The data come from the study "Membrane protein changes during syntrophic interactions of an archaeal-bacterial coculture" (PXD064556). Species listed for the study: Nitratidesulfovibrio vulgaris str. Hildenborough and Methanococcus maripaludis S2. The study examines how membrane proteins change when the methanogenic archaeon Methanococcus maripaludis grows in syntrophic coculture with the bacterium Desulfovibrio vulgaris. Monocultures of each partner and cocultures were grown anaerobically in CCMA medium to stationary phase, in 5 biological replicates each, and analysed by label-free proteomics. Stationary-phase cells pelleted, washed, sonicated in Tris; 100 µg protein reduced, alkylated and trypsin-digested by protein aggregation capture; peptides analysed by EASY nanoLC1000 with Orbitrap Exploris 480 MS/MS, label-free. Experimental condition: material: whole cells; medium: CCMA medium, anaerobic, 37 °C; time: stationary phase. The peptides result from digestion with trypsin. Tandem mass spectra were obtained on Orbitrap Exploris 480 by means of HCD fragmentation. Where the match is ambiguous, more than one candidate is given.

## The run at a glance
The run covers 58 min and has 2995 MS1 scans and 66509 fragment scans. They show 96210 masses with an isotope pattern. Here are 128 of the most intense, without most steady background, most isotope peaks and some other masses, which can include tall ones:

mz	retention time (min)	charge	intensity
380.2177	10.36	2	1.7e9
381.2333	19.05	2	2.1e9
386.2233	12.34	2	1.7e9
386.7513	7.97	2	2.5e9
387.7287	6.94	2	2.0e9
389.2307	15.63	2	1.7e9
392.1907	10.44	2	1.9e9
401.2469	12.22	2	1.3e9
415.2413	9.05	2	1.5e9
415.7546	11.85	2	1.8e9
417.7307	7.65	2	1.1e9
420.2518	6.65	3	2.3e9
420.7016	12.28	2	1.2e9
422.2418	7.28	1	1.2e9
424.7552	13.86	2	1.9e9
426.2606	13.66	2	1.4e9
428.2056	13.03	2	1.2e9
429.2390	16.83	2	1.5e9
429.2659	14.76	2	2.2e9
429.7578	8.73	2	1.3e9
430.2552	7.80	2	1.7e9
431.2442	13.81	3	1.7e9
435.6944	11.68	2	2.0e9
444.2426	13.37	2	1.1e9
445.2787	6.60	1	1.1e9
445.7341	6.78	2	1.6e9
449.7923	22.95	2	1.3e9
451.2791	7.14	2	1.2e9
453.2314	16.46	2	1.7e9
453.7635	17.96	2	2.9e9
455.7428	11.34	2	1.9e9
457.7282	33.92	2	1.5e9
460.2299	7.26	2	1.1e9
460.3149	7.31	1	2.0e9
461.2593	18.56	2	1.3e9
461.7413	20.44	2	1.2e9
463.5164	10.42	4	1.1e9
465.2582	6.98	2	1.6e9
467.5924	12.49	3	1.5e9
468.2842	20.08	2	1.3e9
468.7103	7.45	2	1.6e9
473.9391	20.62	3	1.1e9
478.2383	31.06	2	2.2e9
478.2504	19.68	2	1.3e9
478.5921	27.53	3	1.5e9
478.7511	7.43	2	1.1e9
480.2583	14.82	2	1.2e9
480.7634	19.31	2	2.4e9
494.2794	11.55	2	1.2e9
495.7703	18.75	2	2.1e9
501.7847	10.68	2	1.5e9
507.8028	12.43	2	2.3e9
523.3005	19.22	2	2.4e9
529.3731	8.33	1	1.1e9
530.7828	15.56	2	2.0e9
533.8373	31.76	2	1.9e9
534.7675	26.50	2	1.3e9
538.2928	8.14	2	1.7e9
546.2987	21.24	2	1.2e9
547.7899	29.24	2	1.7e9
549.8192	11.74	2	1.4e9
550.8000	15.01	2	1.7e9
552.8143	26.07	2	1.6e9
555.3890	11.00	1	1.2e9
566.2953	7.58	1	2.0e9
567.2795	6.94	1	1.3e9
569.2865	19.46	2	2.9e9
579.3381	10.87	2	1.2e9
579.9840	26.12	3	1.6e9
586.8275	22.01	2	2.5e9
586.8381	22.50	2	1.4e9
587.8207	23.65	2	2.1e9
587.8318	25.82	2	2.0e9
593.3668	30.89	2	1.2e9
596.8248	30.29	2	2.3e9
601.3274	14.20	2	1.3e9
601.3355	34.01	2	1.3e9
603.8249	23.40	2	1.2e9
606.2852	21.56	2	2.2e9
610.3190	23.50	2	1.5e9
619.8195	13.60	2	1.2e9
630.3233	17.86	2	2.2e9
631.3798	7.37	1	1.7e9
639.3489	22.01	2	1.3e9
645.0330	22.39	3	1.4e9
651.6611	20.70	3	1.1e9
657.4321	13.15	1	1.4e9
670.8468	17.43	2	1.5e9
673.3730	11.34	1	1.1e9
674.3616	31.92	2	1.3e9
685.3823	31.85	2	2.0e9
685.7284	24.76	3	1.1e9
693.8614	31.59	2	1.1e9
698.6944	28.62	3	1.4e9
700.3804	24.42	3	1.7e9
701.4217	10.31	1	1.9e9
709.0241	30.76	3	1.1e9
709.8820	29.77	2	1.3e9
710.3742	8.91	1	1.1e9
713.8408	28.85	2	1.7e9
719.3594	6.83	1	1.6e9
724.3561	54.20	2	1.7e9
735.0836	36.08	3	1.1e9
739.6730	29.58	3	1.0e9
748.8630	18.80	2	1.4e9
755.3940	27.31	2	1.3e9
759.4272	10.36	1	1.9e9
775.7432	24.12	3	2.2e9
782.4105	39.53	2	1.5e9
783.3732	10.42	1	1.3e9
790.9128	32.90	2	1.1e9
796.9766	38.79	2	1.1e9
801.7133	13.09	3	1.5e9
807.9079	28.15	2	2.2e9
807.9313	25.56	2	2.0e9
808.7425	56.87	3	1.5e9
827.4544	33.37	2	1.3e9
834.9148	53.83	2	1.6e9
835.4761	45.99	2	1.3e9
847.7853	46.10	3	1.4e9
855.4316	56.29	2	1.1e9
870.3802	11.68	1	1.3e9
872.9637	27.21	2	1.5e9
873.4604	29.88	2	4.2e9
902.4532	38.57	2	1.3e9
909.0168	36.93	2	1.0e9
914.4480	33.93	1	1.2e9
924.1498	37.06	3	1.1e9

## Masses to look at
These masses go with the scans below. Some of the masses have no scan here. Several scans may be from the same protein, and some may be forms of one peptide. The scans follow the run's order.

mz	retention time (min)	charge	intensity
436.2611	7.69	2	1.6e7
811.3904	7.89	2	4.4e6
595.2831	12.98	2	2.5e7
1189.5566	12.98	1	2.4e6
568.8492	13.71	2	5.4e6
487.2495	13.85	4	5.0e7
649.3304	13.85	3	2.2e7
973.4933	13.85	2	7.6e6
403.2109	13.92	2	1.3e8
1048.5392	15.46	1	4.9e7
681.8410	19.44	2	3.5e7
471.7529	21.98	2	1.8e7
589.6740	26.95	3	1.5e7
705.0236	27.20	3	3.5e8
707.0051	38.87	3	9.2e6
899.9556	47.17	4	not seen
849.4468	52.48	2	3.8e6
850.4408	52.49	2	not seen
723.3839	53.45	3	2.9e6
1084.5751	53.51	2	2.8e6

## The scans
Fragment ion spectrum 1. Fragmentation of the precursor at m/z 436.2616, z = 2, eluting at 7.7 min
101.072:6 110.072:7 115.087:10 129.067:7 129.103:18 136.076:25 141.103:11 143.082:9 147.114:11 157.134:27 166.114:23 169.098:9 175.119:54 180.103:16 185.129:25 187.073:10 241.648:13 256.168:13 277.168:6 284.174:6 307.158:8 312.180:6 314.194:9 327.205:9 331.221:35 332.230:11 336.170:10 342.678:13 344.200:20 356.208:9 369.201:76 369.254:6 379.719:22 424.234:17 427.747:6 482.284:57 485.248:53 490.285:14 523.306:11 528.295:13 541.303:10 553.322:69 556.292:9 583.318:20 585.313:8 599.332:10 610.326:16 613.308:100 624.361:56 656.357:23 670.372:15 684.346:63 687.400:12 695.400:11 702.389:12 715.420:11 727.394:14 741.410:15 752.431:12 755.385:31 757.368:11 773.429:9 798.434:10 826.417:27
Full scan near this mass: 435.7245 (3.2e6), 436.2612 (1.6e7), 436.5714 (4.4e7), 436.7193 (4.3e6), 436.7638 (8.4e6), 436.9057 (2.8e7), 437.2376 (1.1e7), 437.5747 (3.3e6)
Putative IDs:
1. LAAAVDRR (prob. 99%)
From: Lipoprotein, putative (DVU_3249, Q726B6, Nitratidesulfovibrio vulgaris)
Explained peaks: a(2) 157.134, y(1) 175.119, b(2) 185.129, b(3) 256.168, y(2)-NH3 314.194, b(4) 327.205, y(2) 331.221, y(6)++ 344.200, y(7)++ 379.719, precursor-NH3++ 427.747, y(4)-NH3 528.295, b(6) 541.303, y(5)-NH3 599.332, y(6)-NH3 670.372, y(6) 687.400, y(7)-NH3 741.410
Apparently also in the isolation window: RAAGEAGAAAIGHR (3+), giving y(2) 312.180, b(4) 356.208, y(3) 369.201, y(4) 482.284, b(5) 485.248, y(5) 553.322, b(7) 613.308, y(6) 624.361, b(8) 684.346, y(7) 695.400, b(9) 755.385, b(10) 826.417

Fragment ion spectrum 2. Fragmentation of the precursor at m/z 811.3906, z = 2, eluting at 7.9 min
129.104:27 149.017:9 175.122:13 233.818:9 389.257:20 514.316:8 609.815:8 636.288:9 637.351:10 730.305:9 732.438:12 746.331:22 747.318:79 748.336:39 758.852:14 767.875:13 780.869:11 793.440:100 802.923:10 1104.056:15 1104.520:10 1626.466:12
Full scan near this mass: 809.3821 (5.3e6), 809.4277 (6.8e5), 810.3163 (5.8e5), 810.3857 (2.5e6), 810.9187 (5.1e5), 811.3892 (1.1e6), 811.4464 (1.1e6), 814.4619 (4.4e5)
Putative IDs: none found

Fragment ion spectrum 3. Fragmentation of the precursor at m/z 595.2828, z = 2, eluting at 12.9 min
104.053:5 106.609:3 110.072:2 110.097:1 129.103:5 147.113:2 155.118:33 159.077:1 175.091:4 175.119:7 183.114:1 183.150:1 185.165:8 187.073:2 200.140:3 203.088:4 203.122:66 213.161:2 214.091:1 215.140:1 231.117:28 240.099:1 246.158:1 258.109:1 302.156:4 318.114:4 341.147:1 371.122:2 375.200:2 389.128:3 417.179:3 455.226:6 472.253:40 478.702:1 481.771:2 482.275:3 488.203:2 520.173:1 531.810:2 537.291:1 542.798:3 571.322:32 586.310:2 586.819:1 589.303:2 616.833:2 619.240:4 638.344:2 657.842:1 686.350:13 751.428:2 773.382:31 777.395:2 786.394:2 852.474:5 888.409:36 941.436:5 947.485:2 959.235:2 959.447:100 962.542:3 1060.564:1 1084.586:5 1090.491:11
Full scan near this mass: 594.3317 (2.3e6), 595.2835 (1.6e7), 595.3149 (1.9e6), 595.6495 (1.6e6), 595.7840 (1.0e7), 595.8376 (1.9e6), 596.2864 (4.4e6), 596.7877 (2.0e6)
Putative IDs:
1. VMADSDVPAER (prob. 99%)
From: histidine kinase (DVU_0013, Q72G47, Nitratidesulfovibrio vulgaris)
Explained peaks: M immonium 104.053, internal-AD-CO 159.077, y(1) 175.119, internal-AD 187.073, a(2) 203.122, b(2) 231.117, b(3) 302.156, internal-MAD 318.114, y(3) 375.200, b(4) 417.179, y(4)-NH3 455.226, y(4) 472.253, y(5) 571.322, b(6) 619.240, y(6) 686.350, y(7) 773.382, y(8) 888.409, y(9)-H2O 941.436, y(9) 959.447, y(10) 1090.491

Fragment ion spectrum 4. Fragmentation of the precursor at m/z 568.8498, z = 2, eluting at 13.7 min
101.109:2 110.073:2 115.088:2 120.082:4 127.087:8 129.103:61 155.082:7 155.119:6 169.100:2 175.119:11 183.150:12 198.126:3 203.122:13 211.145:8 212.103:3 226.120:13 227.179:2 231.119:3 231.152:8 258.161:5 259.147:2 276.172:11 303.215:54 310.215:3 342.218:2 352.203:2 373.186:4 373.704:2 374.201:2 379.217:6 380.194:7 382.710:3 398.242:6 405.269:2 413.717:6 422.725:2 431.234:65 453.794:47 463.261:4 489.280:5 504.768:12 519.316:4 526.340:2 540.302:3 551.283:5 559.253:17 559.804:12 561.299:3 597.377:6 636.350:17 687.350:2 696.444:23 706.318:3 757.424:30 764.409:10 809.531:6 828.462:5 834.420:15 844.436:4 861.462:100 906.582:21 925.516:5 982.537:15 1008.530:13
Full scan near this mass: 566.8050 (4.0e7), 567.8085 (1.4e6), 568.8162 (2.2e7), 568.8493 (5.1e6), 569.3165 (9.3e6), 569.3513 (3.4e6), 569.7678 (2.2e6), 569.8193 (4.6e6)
Putative IDs:
1. VMPIVAKPGPK (prob. 99%)
From: Lipoprotein, putative (DVU_3249, Q726B6, Nitratidesulfovibrio vulgaris)
Explained peaks: K immonium 101.109, y(1)-H2O 129.103, a(2) 203.122, b(2) 231.119, y(4) 398.242, y(8)++ 405.269, y(9)++ 453.794, y(10)++ 519.316, y(5) 526.340, y(6) 597.377, y(7) 696.444, y(8) 809.531, y(9) 906.582

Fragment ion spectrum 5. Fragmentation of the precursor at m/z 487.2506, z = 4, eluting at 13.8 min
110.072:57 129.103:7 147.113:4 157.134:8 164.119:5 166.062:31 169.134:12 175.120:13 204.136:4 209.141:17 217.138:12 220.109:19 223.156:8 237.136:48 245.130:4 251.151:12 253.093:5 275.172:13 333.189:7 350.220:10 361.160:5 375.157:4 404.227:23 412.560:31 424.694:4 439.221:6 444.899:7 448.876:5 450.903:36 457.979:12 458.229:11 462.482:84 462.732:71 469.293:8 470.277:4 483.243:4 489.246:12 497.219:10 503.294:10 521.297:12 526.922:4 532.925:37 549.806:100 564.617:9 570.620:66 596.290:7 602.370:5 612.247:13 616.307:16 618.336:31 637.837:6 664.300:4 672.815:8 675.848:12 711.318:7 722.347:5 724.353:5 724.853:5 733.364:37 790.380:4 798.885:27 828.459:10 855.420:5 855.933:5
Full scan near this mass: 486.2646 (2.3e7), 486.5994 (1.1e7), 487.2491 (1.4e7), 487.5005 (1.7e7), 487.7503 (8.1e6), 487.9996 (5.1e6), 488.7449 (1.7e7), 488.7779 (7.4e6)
Putative IDs:
1. VHLMDDHGGRPEVVAASR (prob. 99%)
From: histidine kinase (DVU_0013, Q72G47, Nitratidesulfovibrio vulgaris)
Explained peaks: H immonium 110.072, y(1) 175.120, a(2) 209.141, internal-HL-CO 223.156, b(2) 237.136, internal-HL 251.151, internal-DH 253.093, y(3) 333.189, b(3) 350.220, y(4) 404.227, y(12)+++ 412.560, b(7)++ 424.694, b(12)+++ 448.876, y(13)+++ 450.903, y(17)++++ 462.482, y(17)++++ iso1 462.732, y(14)+++ 489.246, internal-HLMD 497.219, y(5) 503.294, y(10)++ 521.297, y(15)+++ 532.925, y(11)++ 549.806, y(16)+++ 570.620, b(5) 596.290, y(6) 602.370, y(17)+++ 616.307, y(12)++ 618.336, b(12)-NH3++ 664.300, b(12)++ 672.815, y(13)++ 675.848, b(6) 711.318, b(13)++ 722.347, y(14)-H2O++ 724.353, y(14)-NH3++ 724.853, y(14)++ 733.364, y(15)++ 798.885, y(8) 828.459, y(16)++ 855.420

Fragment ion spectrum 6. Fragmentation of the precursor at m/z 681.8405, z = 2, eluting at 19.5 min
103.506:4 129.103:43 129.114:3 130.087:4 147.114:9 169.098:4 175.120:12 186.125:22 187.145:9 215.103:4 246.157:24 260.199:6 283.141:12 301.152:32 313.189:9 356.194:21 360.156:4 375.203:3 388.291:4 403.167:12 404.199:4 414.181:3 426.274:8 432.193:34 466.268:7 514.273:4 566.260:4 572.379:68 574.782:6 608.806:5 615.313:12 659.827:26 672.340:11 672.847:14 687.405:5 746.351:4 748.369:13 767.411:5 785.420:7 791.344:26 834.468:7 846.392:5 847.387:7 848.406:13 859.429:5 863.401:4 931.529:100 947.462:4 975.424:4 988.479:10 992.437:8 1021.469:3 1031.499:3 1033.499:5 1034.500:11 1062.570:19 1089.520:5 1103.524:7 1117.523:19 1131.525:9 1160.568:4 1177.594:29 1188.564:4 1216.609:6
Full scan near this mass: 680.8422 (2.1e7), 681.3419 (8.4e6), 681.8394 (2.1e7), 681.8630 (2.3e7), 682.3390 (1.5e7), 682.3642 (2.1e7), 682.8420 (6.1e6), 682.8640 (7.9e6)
Putative IDs:
1. TIREDMLEEAR (prob. 99%)
From: histidine kinase (DVU_0013, Q72G47, Nitratidesulfovibrio vulgaris)
Explained peaks: R immonium 129.114, y(1) 175.120, a(2) 187.145, y(2) 246.157, y(3) 375.203, y(9)-NH3++ 566.260, y(9)++ 574.782, b(5) 615.313, b(6) 746.351, y(6) 748.369, b(7) 859.429, y(7) 863.401, y(8)-NH3 975.424, b(8) 988.479, y(8) 992.437, b(9) 1117.523, y(9)-NH3 1131.525, a(10) 1160.568, b(10) 1188.564
Apparently also in the isolation window: GKDMPFDPSKIK (2+), giving y(1) 147.114, b(2) 186.125, y(2) 260.199, b(3) 301.152, y(3) 388.291, b(4) 432.193, y(5) 572.379, y(6) 687.405, b(7) 791.344, y(8) 931.529, y(9) 1062.570, b(10) 1103.524, y(10) 1177.594, b(11) 1216.609

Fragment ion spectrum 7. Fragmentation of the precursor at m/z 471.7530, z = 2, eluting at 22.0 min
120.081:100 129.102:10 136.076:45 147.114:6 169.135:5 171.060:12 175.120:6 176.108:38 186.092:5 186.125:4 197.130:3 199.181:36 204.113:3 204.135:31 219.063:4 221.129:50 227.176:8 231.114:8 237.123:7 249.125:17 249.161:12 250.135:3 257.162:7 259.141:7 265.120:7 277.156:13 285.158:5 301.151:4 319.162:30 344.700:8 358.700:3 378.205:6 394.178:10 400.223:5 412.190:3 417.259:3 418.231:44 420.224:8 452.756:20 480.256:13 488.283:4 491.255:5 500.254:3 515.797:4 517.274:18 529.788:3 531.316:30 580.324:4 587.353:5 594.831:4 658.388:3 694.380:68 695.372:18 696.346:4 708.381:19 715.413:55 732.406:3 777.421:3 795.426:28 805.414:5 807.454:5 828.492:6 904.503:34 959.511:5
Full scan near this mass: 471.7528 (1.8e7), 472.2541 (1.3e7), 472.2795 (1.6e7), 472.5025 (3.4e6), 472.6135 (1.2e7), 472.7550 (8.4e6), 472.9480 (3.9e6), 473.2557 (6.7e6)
Putative IDs:
1. FTYIVDGK (prob. 99%)
From: histidine kinase (DVU_0013, Q72G47, Nitratidesulfovibrio vulgaris)
Explained peaks: F immonium 120.081, y(1)-H2O 129.102, Y immonium 136.076, y(1) 147.114, y(2)-H2O 186.125, y(2) 204.135, a(2) 221.129, b(2)-H2O 231.114, internal-TY-CO 237.123, b(2) 249.125, internal-YI-CO 249.161, internal-TY 265.120, internal-YI 277.156, y(3)-H2O 301.151, y(3) 319.162, internal-TYI 378.205, b(3)-H2O 394.178, y(4)-H2O 400.223, b(3) 412.190, y(4) 418.231, internal-YIVD 491.255, y(5) 531.316, y(6) 694.380, y(7)-H2O 777.421, y(7) 795.426
Apparently also in the isolation window: IIGAVEIAR (2+), giving y(1) 175.120, b(2) 227.176, y(4) 488.283, y(5) 587.353, y(6) 658.388, y(7) 715.413, y(8) 828.492

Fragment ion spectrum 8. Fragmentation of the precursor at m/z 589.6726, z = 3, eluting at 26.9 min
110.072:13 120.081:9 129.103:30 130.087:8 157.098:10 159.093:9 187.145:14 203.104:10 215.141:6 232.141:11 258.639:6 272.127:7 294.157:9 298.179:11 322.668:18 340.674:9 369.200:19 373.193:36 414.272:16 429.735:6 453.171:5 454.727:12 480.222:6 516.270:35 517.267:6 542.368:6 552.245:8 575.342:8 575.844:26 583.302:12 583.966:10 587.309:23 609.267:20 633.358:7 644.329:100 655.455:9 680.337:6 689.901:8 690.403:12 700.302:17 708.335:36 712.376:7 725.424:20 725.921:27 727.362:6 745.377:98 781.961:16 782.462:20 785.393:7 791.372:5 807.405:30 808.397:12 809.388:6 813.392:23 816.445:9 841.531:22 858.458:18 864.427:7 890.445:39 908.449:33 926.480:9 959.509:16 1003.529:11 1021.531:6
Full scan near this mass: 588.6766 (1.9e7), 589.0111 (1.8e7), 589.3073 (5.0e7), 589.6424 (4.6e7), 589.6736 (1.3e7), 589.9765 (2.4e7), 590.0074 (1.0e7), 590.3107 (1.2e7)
Putative IDs:
1. GRDDQAGLIWIKPGIK (prob. 90%)
From: Lipoprotein, putative (DVU_3249, Q726B6, Nitratidesulfovibrio vulgaris)
Explained peaks: y(1)-H2O 129.103, y(1)-NH3 130.087, W immonium 159.093, y(4) 414.272, b(9)-H2O++ 454.727, y(5) 542.368, y(6) 655.455, b(7) 700.302, a(8) 785.393, b(8) 813.392, y(7) 841.531, b(9)-H2O 908.449, b(9) 926.480
Apparently also in the isolation window: GVDAHEVVTLTGAFHGR (3+), giving b(2) 157.098, y(2) 232.141, b(3) 272.127, y(3) 369.200, b(5) 480.222, y(4) 516.270, y(5) 587.309, b(6) 609.267, y(6) 644.329, b(7) 708.335, y(7) 745.377, b(8) 807.405, y(8) 858.458, y(9) 959.509, b(10) 1021.531

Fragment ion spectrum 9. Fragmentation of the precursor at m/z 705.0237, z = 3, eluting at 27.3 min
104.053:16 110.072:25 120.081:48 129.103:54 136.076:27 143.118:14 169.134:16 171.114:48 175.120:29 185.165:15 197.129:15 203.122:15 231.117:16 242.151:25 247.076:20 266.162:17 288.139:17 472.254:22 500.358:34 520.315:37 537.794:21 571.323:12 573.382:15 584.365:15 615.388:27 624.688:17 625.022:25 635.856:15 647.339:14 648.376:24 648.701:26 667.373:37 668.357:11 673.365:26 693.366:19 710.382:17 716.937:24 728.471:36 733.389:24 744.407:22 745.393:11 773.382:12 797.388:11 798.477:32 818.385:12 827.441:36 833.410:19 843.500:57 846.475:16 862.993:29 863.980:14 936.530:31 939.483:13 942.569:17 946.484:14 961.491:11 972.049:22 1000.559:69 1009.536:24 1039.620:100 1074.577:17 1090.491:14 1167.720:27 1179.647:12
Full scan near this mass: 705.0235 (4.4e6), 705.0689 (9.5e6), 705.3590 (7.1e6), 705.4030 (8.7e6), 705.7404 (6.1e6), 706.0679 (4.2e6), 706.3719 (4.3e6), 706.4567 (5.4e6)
Compared with scan 3, this peptide measures about 923.50 Da heavier. The peaks in common include that scan's y(1), y(4), y(5), y(7) and y(10).
Putative IDs:
1. FTYIVDGKVMADSDVPAER (prob. 60%)
2. MDVNPPDKMVELAGNAGQVK (prob. 10%)
3. none of these (prob. 30%)
Different peptides fit this precursor.
From: histidine kinase (DVU_0013, Q72G47, Nitratidesulfovibrio vulgaris), if the peptide is right
Explained peaks, taking the likeliest candidate: M immonium 104.053, F immonium 120.081, Y immonium 136.076, y(1) 175.120, b(2)-H2O 231.117, y(4) 472.254, y(5) 571.323, y(7) 773.382, y(10) 1090.491
Apparently also in the isolation window: LGAFEYHKKPVDIDILVR (3+), giving b(2) 171.114, b(3) 242.151, y(4) 500.358, y(5) 615.388, y(6) 728.471, b(7) 818.385, y(7) 843.500, y(8) 942.569, b(8) 946.484, y(9) 1039.620, b(9) 1074.577, y(10) 1167.720

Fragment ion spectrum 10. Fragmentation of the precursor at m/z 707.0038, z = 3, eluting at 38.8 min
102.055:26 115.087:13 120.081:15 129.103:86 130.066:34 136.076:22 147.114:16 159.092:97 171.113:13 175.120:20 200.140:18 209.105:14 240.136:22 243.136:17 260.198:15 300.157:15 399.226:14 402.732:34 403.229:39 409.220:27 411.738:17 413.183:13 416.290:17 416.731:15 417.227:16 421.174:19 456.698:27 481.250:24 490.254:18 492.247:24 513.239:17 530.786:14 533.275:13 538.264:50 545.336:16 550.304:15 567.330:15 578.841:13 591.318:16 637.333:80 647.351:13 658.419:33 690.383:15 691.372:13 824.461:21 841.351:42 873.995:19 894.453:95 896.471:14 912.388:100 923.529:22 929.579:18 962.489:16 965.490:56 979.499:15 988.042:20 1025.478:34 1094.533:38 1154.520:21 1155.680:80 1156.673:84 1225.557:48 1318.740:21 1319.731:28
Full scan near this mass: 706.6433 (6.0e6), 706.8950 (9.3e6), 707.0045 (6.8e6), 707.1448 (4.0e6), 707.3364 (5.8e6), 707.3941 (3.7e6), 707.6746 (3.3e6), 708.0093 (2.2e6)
Putative IDs:
1. HAPFGSEDALEAWAVEYAR (prob. 99%)
From: histidine kinase (DVU_0013, Q72G47, Nitratidesulfovibrio vulgaris)
Explained peaks: E immonium 102.055, F immonium 120.081, Y immonium 136.076, W immonium 159.092, internal-AV 171.113, y(1) 175.120, b(2) 209.105, internal-LE 243.136, internal-DAL 300.157, y(3) 409.220, internal-FGSE 421.174, b(9)++ 456.698, b(10)++ 513.239, y(4) 538.264, y(5) 637.333, b(8) 841.351, y(7) 894.453, b(9) 912.388, y(8) 965.490, b(10) 1025.478, y(9) 1094.533, b(11) 1154.520, b(12) 1225.557
Apparently also in the isolation window: QVKPNPWEVVAEKYPEGTILEGVIK (4+), giving y(1) 147.114, y(2) 260.198, y(4) 416.290, y(5) 545.336, b(5) 567.330, y(6) 658.419, b(8) 979.499, y(12) 1318.740

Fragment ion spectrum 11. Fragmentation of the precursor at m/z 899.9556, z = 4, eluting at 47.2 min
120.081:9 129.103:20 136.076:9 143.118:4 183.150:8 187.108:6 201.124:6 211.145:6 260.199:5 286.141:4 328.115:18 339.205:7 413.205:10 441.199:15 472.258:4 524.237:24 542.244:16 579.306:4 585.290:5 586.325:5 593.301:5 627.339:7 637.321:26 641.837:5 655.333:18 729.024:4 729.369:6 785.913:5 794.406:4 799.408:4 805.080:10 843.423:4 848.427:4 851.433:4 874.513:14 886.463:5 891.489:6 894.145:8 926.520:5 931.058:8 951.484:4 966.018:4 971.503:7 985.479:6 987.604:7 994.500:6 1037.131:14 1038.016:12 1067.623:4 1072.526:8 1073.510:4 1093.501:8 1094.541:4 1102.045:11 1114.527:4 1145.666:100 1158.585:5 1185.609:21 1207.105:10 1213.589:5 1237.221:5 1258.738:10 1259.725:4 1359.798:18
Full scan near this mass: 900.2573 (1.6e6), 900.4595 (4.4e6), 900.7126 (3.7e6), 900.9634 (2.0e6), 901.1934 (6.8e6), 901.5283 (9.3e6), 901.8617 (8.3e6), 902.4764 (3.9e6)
Putative IDs: none found

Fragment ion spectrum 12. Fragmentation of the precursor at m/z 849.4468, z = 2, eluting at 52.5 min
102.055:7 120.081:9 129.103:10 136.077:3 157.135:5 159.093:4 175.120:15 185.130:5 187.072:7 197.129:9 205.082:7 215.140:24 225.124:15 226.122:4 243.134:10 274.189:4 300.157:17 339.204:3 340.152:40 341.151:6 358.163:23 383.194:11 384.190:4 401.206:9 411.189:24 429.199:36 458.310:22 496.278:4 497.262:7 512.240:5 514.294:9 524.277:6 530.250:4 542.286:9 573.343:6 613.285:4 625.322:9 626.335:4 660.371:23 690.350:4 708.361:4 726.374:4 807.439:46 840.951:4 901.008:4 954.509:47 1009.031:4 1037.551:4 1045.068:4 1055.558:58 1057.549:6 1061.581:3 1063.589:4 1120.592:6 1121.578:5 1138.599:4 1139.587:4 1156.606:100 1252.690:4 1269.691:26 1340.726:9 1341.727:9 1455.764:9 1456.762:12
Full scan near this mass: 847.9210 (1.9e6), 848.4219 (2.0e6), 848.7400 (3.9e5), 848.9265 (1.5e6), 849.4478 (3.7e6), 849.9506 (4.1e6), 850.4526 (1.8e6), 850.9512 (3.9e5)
Putative IDs:
1. ELDALTTFFSDALVR (prob. 99%)
From: Lipoprotein, putative (DVU_3249, Q726B6, Nitratidesulfovibrio vulgaris)
Explained peaks: a(1) 102.055, F immonium 120.081, internal-AL-CO 157.135, y(1) 175.120, internal-AL 185.130, internal-DA 187.072, a(2) 215.140, b(2)-H2O 225.124, b(2) 243.134, y(2) 274.189, internal-LDA 300.157, b(3)-H2O 340.152, b(3) 358.163, a(4) 401.206, b(4)-H2O 411.189, b(4) 429.199, y(4) 458.310, b(5)-H2O 524.277, b(5) 542.286, y(5) 573.343, b(6)-H2O 625.322, y(6) 660.371, b(7)-H2O 726.374, y(7) 807.439, y(8) 954.509, y(9)-H2O 1037.551, y(9) 1055.558, y(10)-H2O 1138.599, y(10)-NH3 1139.587, y(10) 1156.606, y(11) 1269.691, y(12) 1340.726, y(12) iso1 1341.727, y(13) 1455.764, y(13) iso1 1456.762

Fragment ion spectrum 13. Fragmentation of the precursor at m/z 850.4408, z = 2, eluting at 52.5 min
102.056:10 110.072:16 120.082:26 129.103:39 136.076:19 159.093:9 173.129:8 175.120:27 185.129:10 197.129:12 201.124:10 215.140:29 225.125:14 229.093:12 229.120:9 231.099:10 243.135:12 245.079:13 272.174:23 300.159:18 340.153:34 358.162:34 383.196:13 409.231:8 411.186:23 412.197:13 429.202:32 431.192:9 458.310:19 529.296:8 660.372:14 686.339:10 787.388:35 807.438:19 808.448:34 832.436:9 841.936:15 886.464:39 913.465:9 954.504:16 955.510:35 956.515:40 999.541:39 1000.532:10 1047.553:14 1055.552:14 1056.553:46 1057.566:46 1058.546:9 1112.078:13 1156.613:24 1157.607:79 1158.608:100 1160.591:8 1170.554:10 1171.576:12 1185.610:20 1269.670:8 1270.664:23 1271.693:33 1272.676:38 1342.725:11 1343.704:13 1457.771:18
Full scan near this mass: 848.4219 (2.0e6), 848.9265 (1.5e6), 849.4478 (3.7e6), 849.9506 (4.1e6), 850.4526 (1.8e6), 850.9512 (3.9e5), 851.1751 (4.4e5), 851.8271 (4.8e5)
Putative IDs:
1. ELDALTTFFSDALVR as its M+2 isotope (prob. 90%)
From: Lipoprotein, putative (DVU_3249, Q726B6, Nitratidesulfovibrio vulgaris)
Explained peaks: a(1) 102.056, F immonium 120.082, y(1) 175.120, a(2) 215.140, b(2)-H2O 225.125, b(2) 243.135, internal-LDA 300.159, b(3)-H2O 340.153, b(3) 358.162, b(4)-H2O 411.186, b(4) 429.202, y(4) 458.310, y(6) 660.372, y(7) 807.438, y(7) iso1 808.448, y(8) 954.504, y(8) iso1 955.510, y(8) iso2 956.515, y(9) 1055.552, y(9) iso1 1056.553, y(9) iso2 1057.566, y(10) 1156.613, y(10) iso1 1157.607, y(10) iso2 1158.608, y(11) 1269.670, y(11) iso1 1270.664

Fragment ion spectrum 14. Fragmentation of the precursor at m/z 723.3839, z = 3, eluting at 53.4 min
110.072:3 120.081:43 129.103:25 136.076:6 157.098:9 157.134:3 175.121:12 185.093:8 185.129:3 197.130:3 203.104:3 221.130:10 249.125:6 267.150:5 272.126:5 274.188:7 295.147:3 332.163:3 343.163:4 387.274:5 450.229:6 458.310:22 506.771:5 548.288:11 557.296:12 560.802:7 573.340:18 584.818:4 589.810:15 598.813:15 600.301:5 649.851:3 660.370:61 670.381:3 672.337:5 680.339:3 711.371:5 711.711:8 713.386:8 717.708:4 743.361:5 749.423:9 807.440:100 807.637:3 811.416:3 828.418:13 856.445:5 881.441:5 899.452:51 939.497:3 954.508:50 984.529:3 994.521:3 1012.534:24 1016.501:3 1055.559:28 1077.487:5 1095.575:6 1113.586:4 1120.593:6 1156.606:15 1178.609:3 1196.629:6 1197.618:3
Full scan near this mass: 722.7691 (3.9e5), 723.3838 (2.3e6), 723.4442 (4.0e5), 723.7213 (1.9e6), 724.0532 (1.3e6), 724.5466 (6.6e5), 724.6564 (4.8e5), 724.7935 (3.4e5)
Relative to scan 12, this peptide measures about 470.25 Da heavier. Recurring here: that scan's y(2), y(4), y(5), y(6), y(7), y(8), y(9) and y(10). Shifted by that mass: that scan's b(2) to 713.386 (b(7) here), b(3) to 828.418 (b(8) here), b(4) to 899.452 (b(9) here), b(5) to 1012.534 (b(10) here).
Putative IDs:
1. GVDAKELDALTTFFSDALVR (prob. 99%)
From: Lipoprotein, putative (DVU_3249, Q726B6, Nitratidesulfovibrio vulgaris)
Explained peaks: F immonium 120.081, a(2) 129.103, b(2) 157.098, internal-AL-CO 157.134, y(1) 175.121, internal-TT-H2O 185.093, internal-AL 185.129, internal-TT 203.104, internal-TF-CO 221.130, internal-TF 249.125, internal-FF-CO 267.150, b(3) 272.126, y(2) 274.188, internal-FF 295.147, b(4) 343.163, y(3) 387.274, b(9)++ 450.229, y(4) 458.310, b(10)++ 506.771, b(11)-H2O++ 548.288, b(11)++ 557.296, y(5) 573.340, b(12)-H2O++ 598.813, b(6) 600.301, y(6) 660.370, b(7) 713.386, precursor-NH3+++ 717.708, y(7) 807.440, b(8) 828.418, b(9)-H2O 881.441, b(9) 899.452, y(8) 954.508, b(10)-H2O 994.521, b(10) 1012.534, y(9) 1055.559, b(11)-H2O 1095.575, b(11) 1113.586, y(10) 1156.606, b(12)-H2O 1196.629

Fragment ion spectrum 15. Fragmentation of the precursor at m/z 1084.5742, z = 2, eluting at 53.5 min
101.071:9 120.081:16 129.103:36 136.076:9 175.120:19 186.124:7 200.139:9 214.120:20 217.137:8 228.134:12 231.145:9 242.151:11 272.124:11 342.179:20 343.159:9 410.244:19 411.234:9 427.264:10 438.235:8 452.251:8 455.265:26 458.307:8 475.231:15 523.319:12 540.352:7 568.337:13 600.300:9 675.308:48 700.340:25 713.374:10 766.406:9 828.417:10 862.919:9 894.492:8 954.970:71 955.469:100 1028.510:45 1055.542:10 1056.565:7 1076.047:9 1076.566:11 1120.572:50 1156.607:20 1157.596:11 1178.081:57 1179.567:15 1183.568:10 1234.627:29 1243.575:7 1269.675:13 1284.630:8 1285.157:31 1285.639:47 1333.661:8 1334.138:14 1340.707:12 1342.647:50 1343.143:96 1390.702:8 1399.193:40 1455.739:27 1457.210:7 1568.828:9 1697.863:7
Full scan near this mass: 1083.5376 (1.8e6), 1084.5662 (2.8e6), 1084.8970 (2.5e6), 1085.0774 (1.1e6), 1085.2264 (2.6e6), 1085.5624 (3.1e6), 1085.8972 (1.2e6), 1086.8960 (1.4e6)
The same neutral mass as scan 14, at another charge and at about the same time. The peaks in common include scan 14's b(4), b(6), b(7), b(8), y(1), y(4), y(9) and y(10).
Putative IDs:
1. GVDAKELDALTTFFSDALVR (prob. 99%)
From: Lipoprotein, putative (DVU_3249, Q726B6, Nitratidesulfovibrio vulgaris)
Explained peaks: F immonium 120.081, a(2) 129.103, y(1) 175.120, b(3) 272.124, b(4) 343.159, y(4) 458.307, b(6) 600.300, b(7) 713.374, b(8) 828.417, y(9) 1055.542, precursor-NH3++ 1076.047, y(10) 1156.607, y(11) 1269.675, y(12) 1340.707, y(13) 1455.739, y(14) 1568.828, y(15) 1697.863

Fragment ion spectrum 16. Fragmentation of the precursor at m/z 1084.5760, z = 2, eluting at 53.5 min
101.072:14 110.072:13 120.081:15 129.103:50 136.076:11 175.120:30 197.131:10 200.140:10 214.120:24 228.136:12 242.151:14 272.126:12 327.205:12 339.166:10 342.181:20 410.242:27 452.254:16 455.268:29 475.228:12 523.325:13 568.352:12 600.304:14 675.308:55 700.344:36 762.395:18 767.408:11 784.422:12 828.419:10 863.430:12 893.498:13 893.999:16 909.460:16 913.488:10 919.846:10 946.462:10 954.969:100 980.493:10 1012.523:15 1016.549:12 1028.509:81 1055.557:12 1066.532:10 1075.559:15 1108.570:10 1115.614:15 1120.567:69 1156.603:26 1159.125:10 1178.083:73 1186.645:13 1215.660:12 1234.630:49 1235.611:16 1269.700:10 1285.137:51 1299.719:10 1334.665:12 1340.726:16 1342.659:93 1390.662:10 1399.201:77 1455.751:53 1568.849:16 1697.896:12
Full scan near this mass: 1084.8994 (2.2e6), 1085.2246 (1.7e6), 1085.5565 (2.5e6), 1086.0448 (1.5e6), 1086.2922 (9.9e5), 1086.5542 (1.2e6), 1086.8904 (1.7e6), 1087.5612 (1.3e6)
Same precursor as scan 15 and at about the same time. Shared peaks include scan 15's y(1), y(9), y(10), y(11), y(12), y(13), y(14) and y(15).
Putative IDs:
1. GVDAKELDALTTFFSDALVR (prob. 99%)
From: Lipoprotein, putative (DVU_3249, Q726B6, Nitratidesulfovibrio vulgaris)
Explained peaks: F immonium 120.081, a(2) 129.103, y(1) 175.120, b(3) 272.126, b(6) 600.304, b(8) 828.419, y(16)++ 913.488, b(10) 1012.523, y(9) 1055.557, precursor-H2O++ 1075.559, y(10) 1156.603, y(11) 1269.700, y(12) 1340.726, y(13) 1455.751, y(14) 1568.849, y(15) 1697.896

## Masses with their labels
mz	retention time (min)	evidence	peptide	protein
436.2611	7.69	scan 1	LAAAVDRR	Lipoprotein, putative (Q726B6)
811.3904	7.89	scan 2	unknown	-
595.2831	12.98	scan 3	VMADSDVPAER	histidine kinase (Q72G47)
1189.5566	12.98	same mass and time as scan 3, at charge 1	VMADSDVPAER	histidine kinase (Q72G47)
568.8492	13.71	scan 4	VMPIVAKPGPK	Lipoprotein, putative (Q726B6)
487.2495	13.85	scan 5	VHLMDDHGGRPEVVAASR	histidine kinase (Q72G47)
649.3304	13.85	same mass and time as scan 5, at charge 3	VHLMDDHGGRPEVVAASR	histidine kinase (Q72G47)
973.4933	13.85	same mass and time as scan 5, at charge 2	VHLMDDHGGRPEVVAASR	histidine kinase (Q72G47)
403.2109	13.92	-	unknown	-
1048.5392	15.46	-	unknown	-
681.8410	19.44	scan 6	TIREDMLEEAR	histidine kinase (Q72G47)
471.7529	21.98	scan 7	FTYIVDGK	histidine kinase (Q72G47)
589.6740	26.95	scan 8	GRDDQAGLIWIKPGIK	Lipoprotein, putative (Q726B6)
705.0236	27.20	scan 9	FTYIVDGKVMADSDVPAER (uncertain)	histidine kinase (Q72G47), if the peptide is right
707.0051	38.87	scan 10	HAPFGSEDALEAWAVEYAR	histidine kinase (Q72G47)
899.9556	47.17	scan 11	unknown	-
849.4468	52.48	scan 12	ELDALTTFFSDALVR	Lipoprotein, putative (Q726B6)
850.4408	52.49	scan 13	ELDALTTFFSDALVR as its M+2 isotope	Lipoprotein, putative (Q726B6)
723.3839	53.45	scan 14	GVDAKELDALTTFFSDALVR	Lipoprotein, putative (Q726B6)
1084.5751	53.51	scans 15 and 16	GVDAKELDALTTFFSDALVR	Lipoprotein, putative (Q726B6)

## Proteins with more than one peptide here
- Scans 1, 4, 8, 12, 13, 14, 15 and 16: 5 peptides of Lipoprotein, putative (DVU_3249, Q726B6, Nitratidesulfovibrio vulgaris). These scans cover residues 44-59, 83-102, 107-117 and 180-187 of its 226 residues.
- Scans 3, 5, 6, 7 and 10: 5 peptides of histidine kinase (DVU_0013, Q72G47, Nitratidesulfovibrio vulgaris). These scans cover residues 34-44, 61-79 and 85-121 of its 602 residues. Scan 9 may belong here too.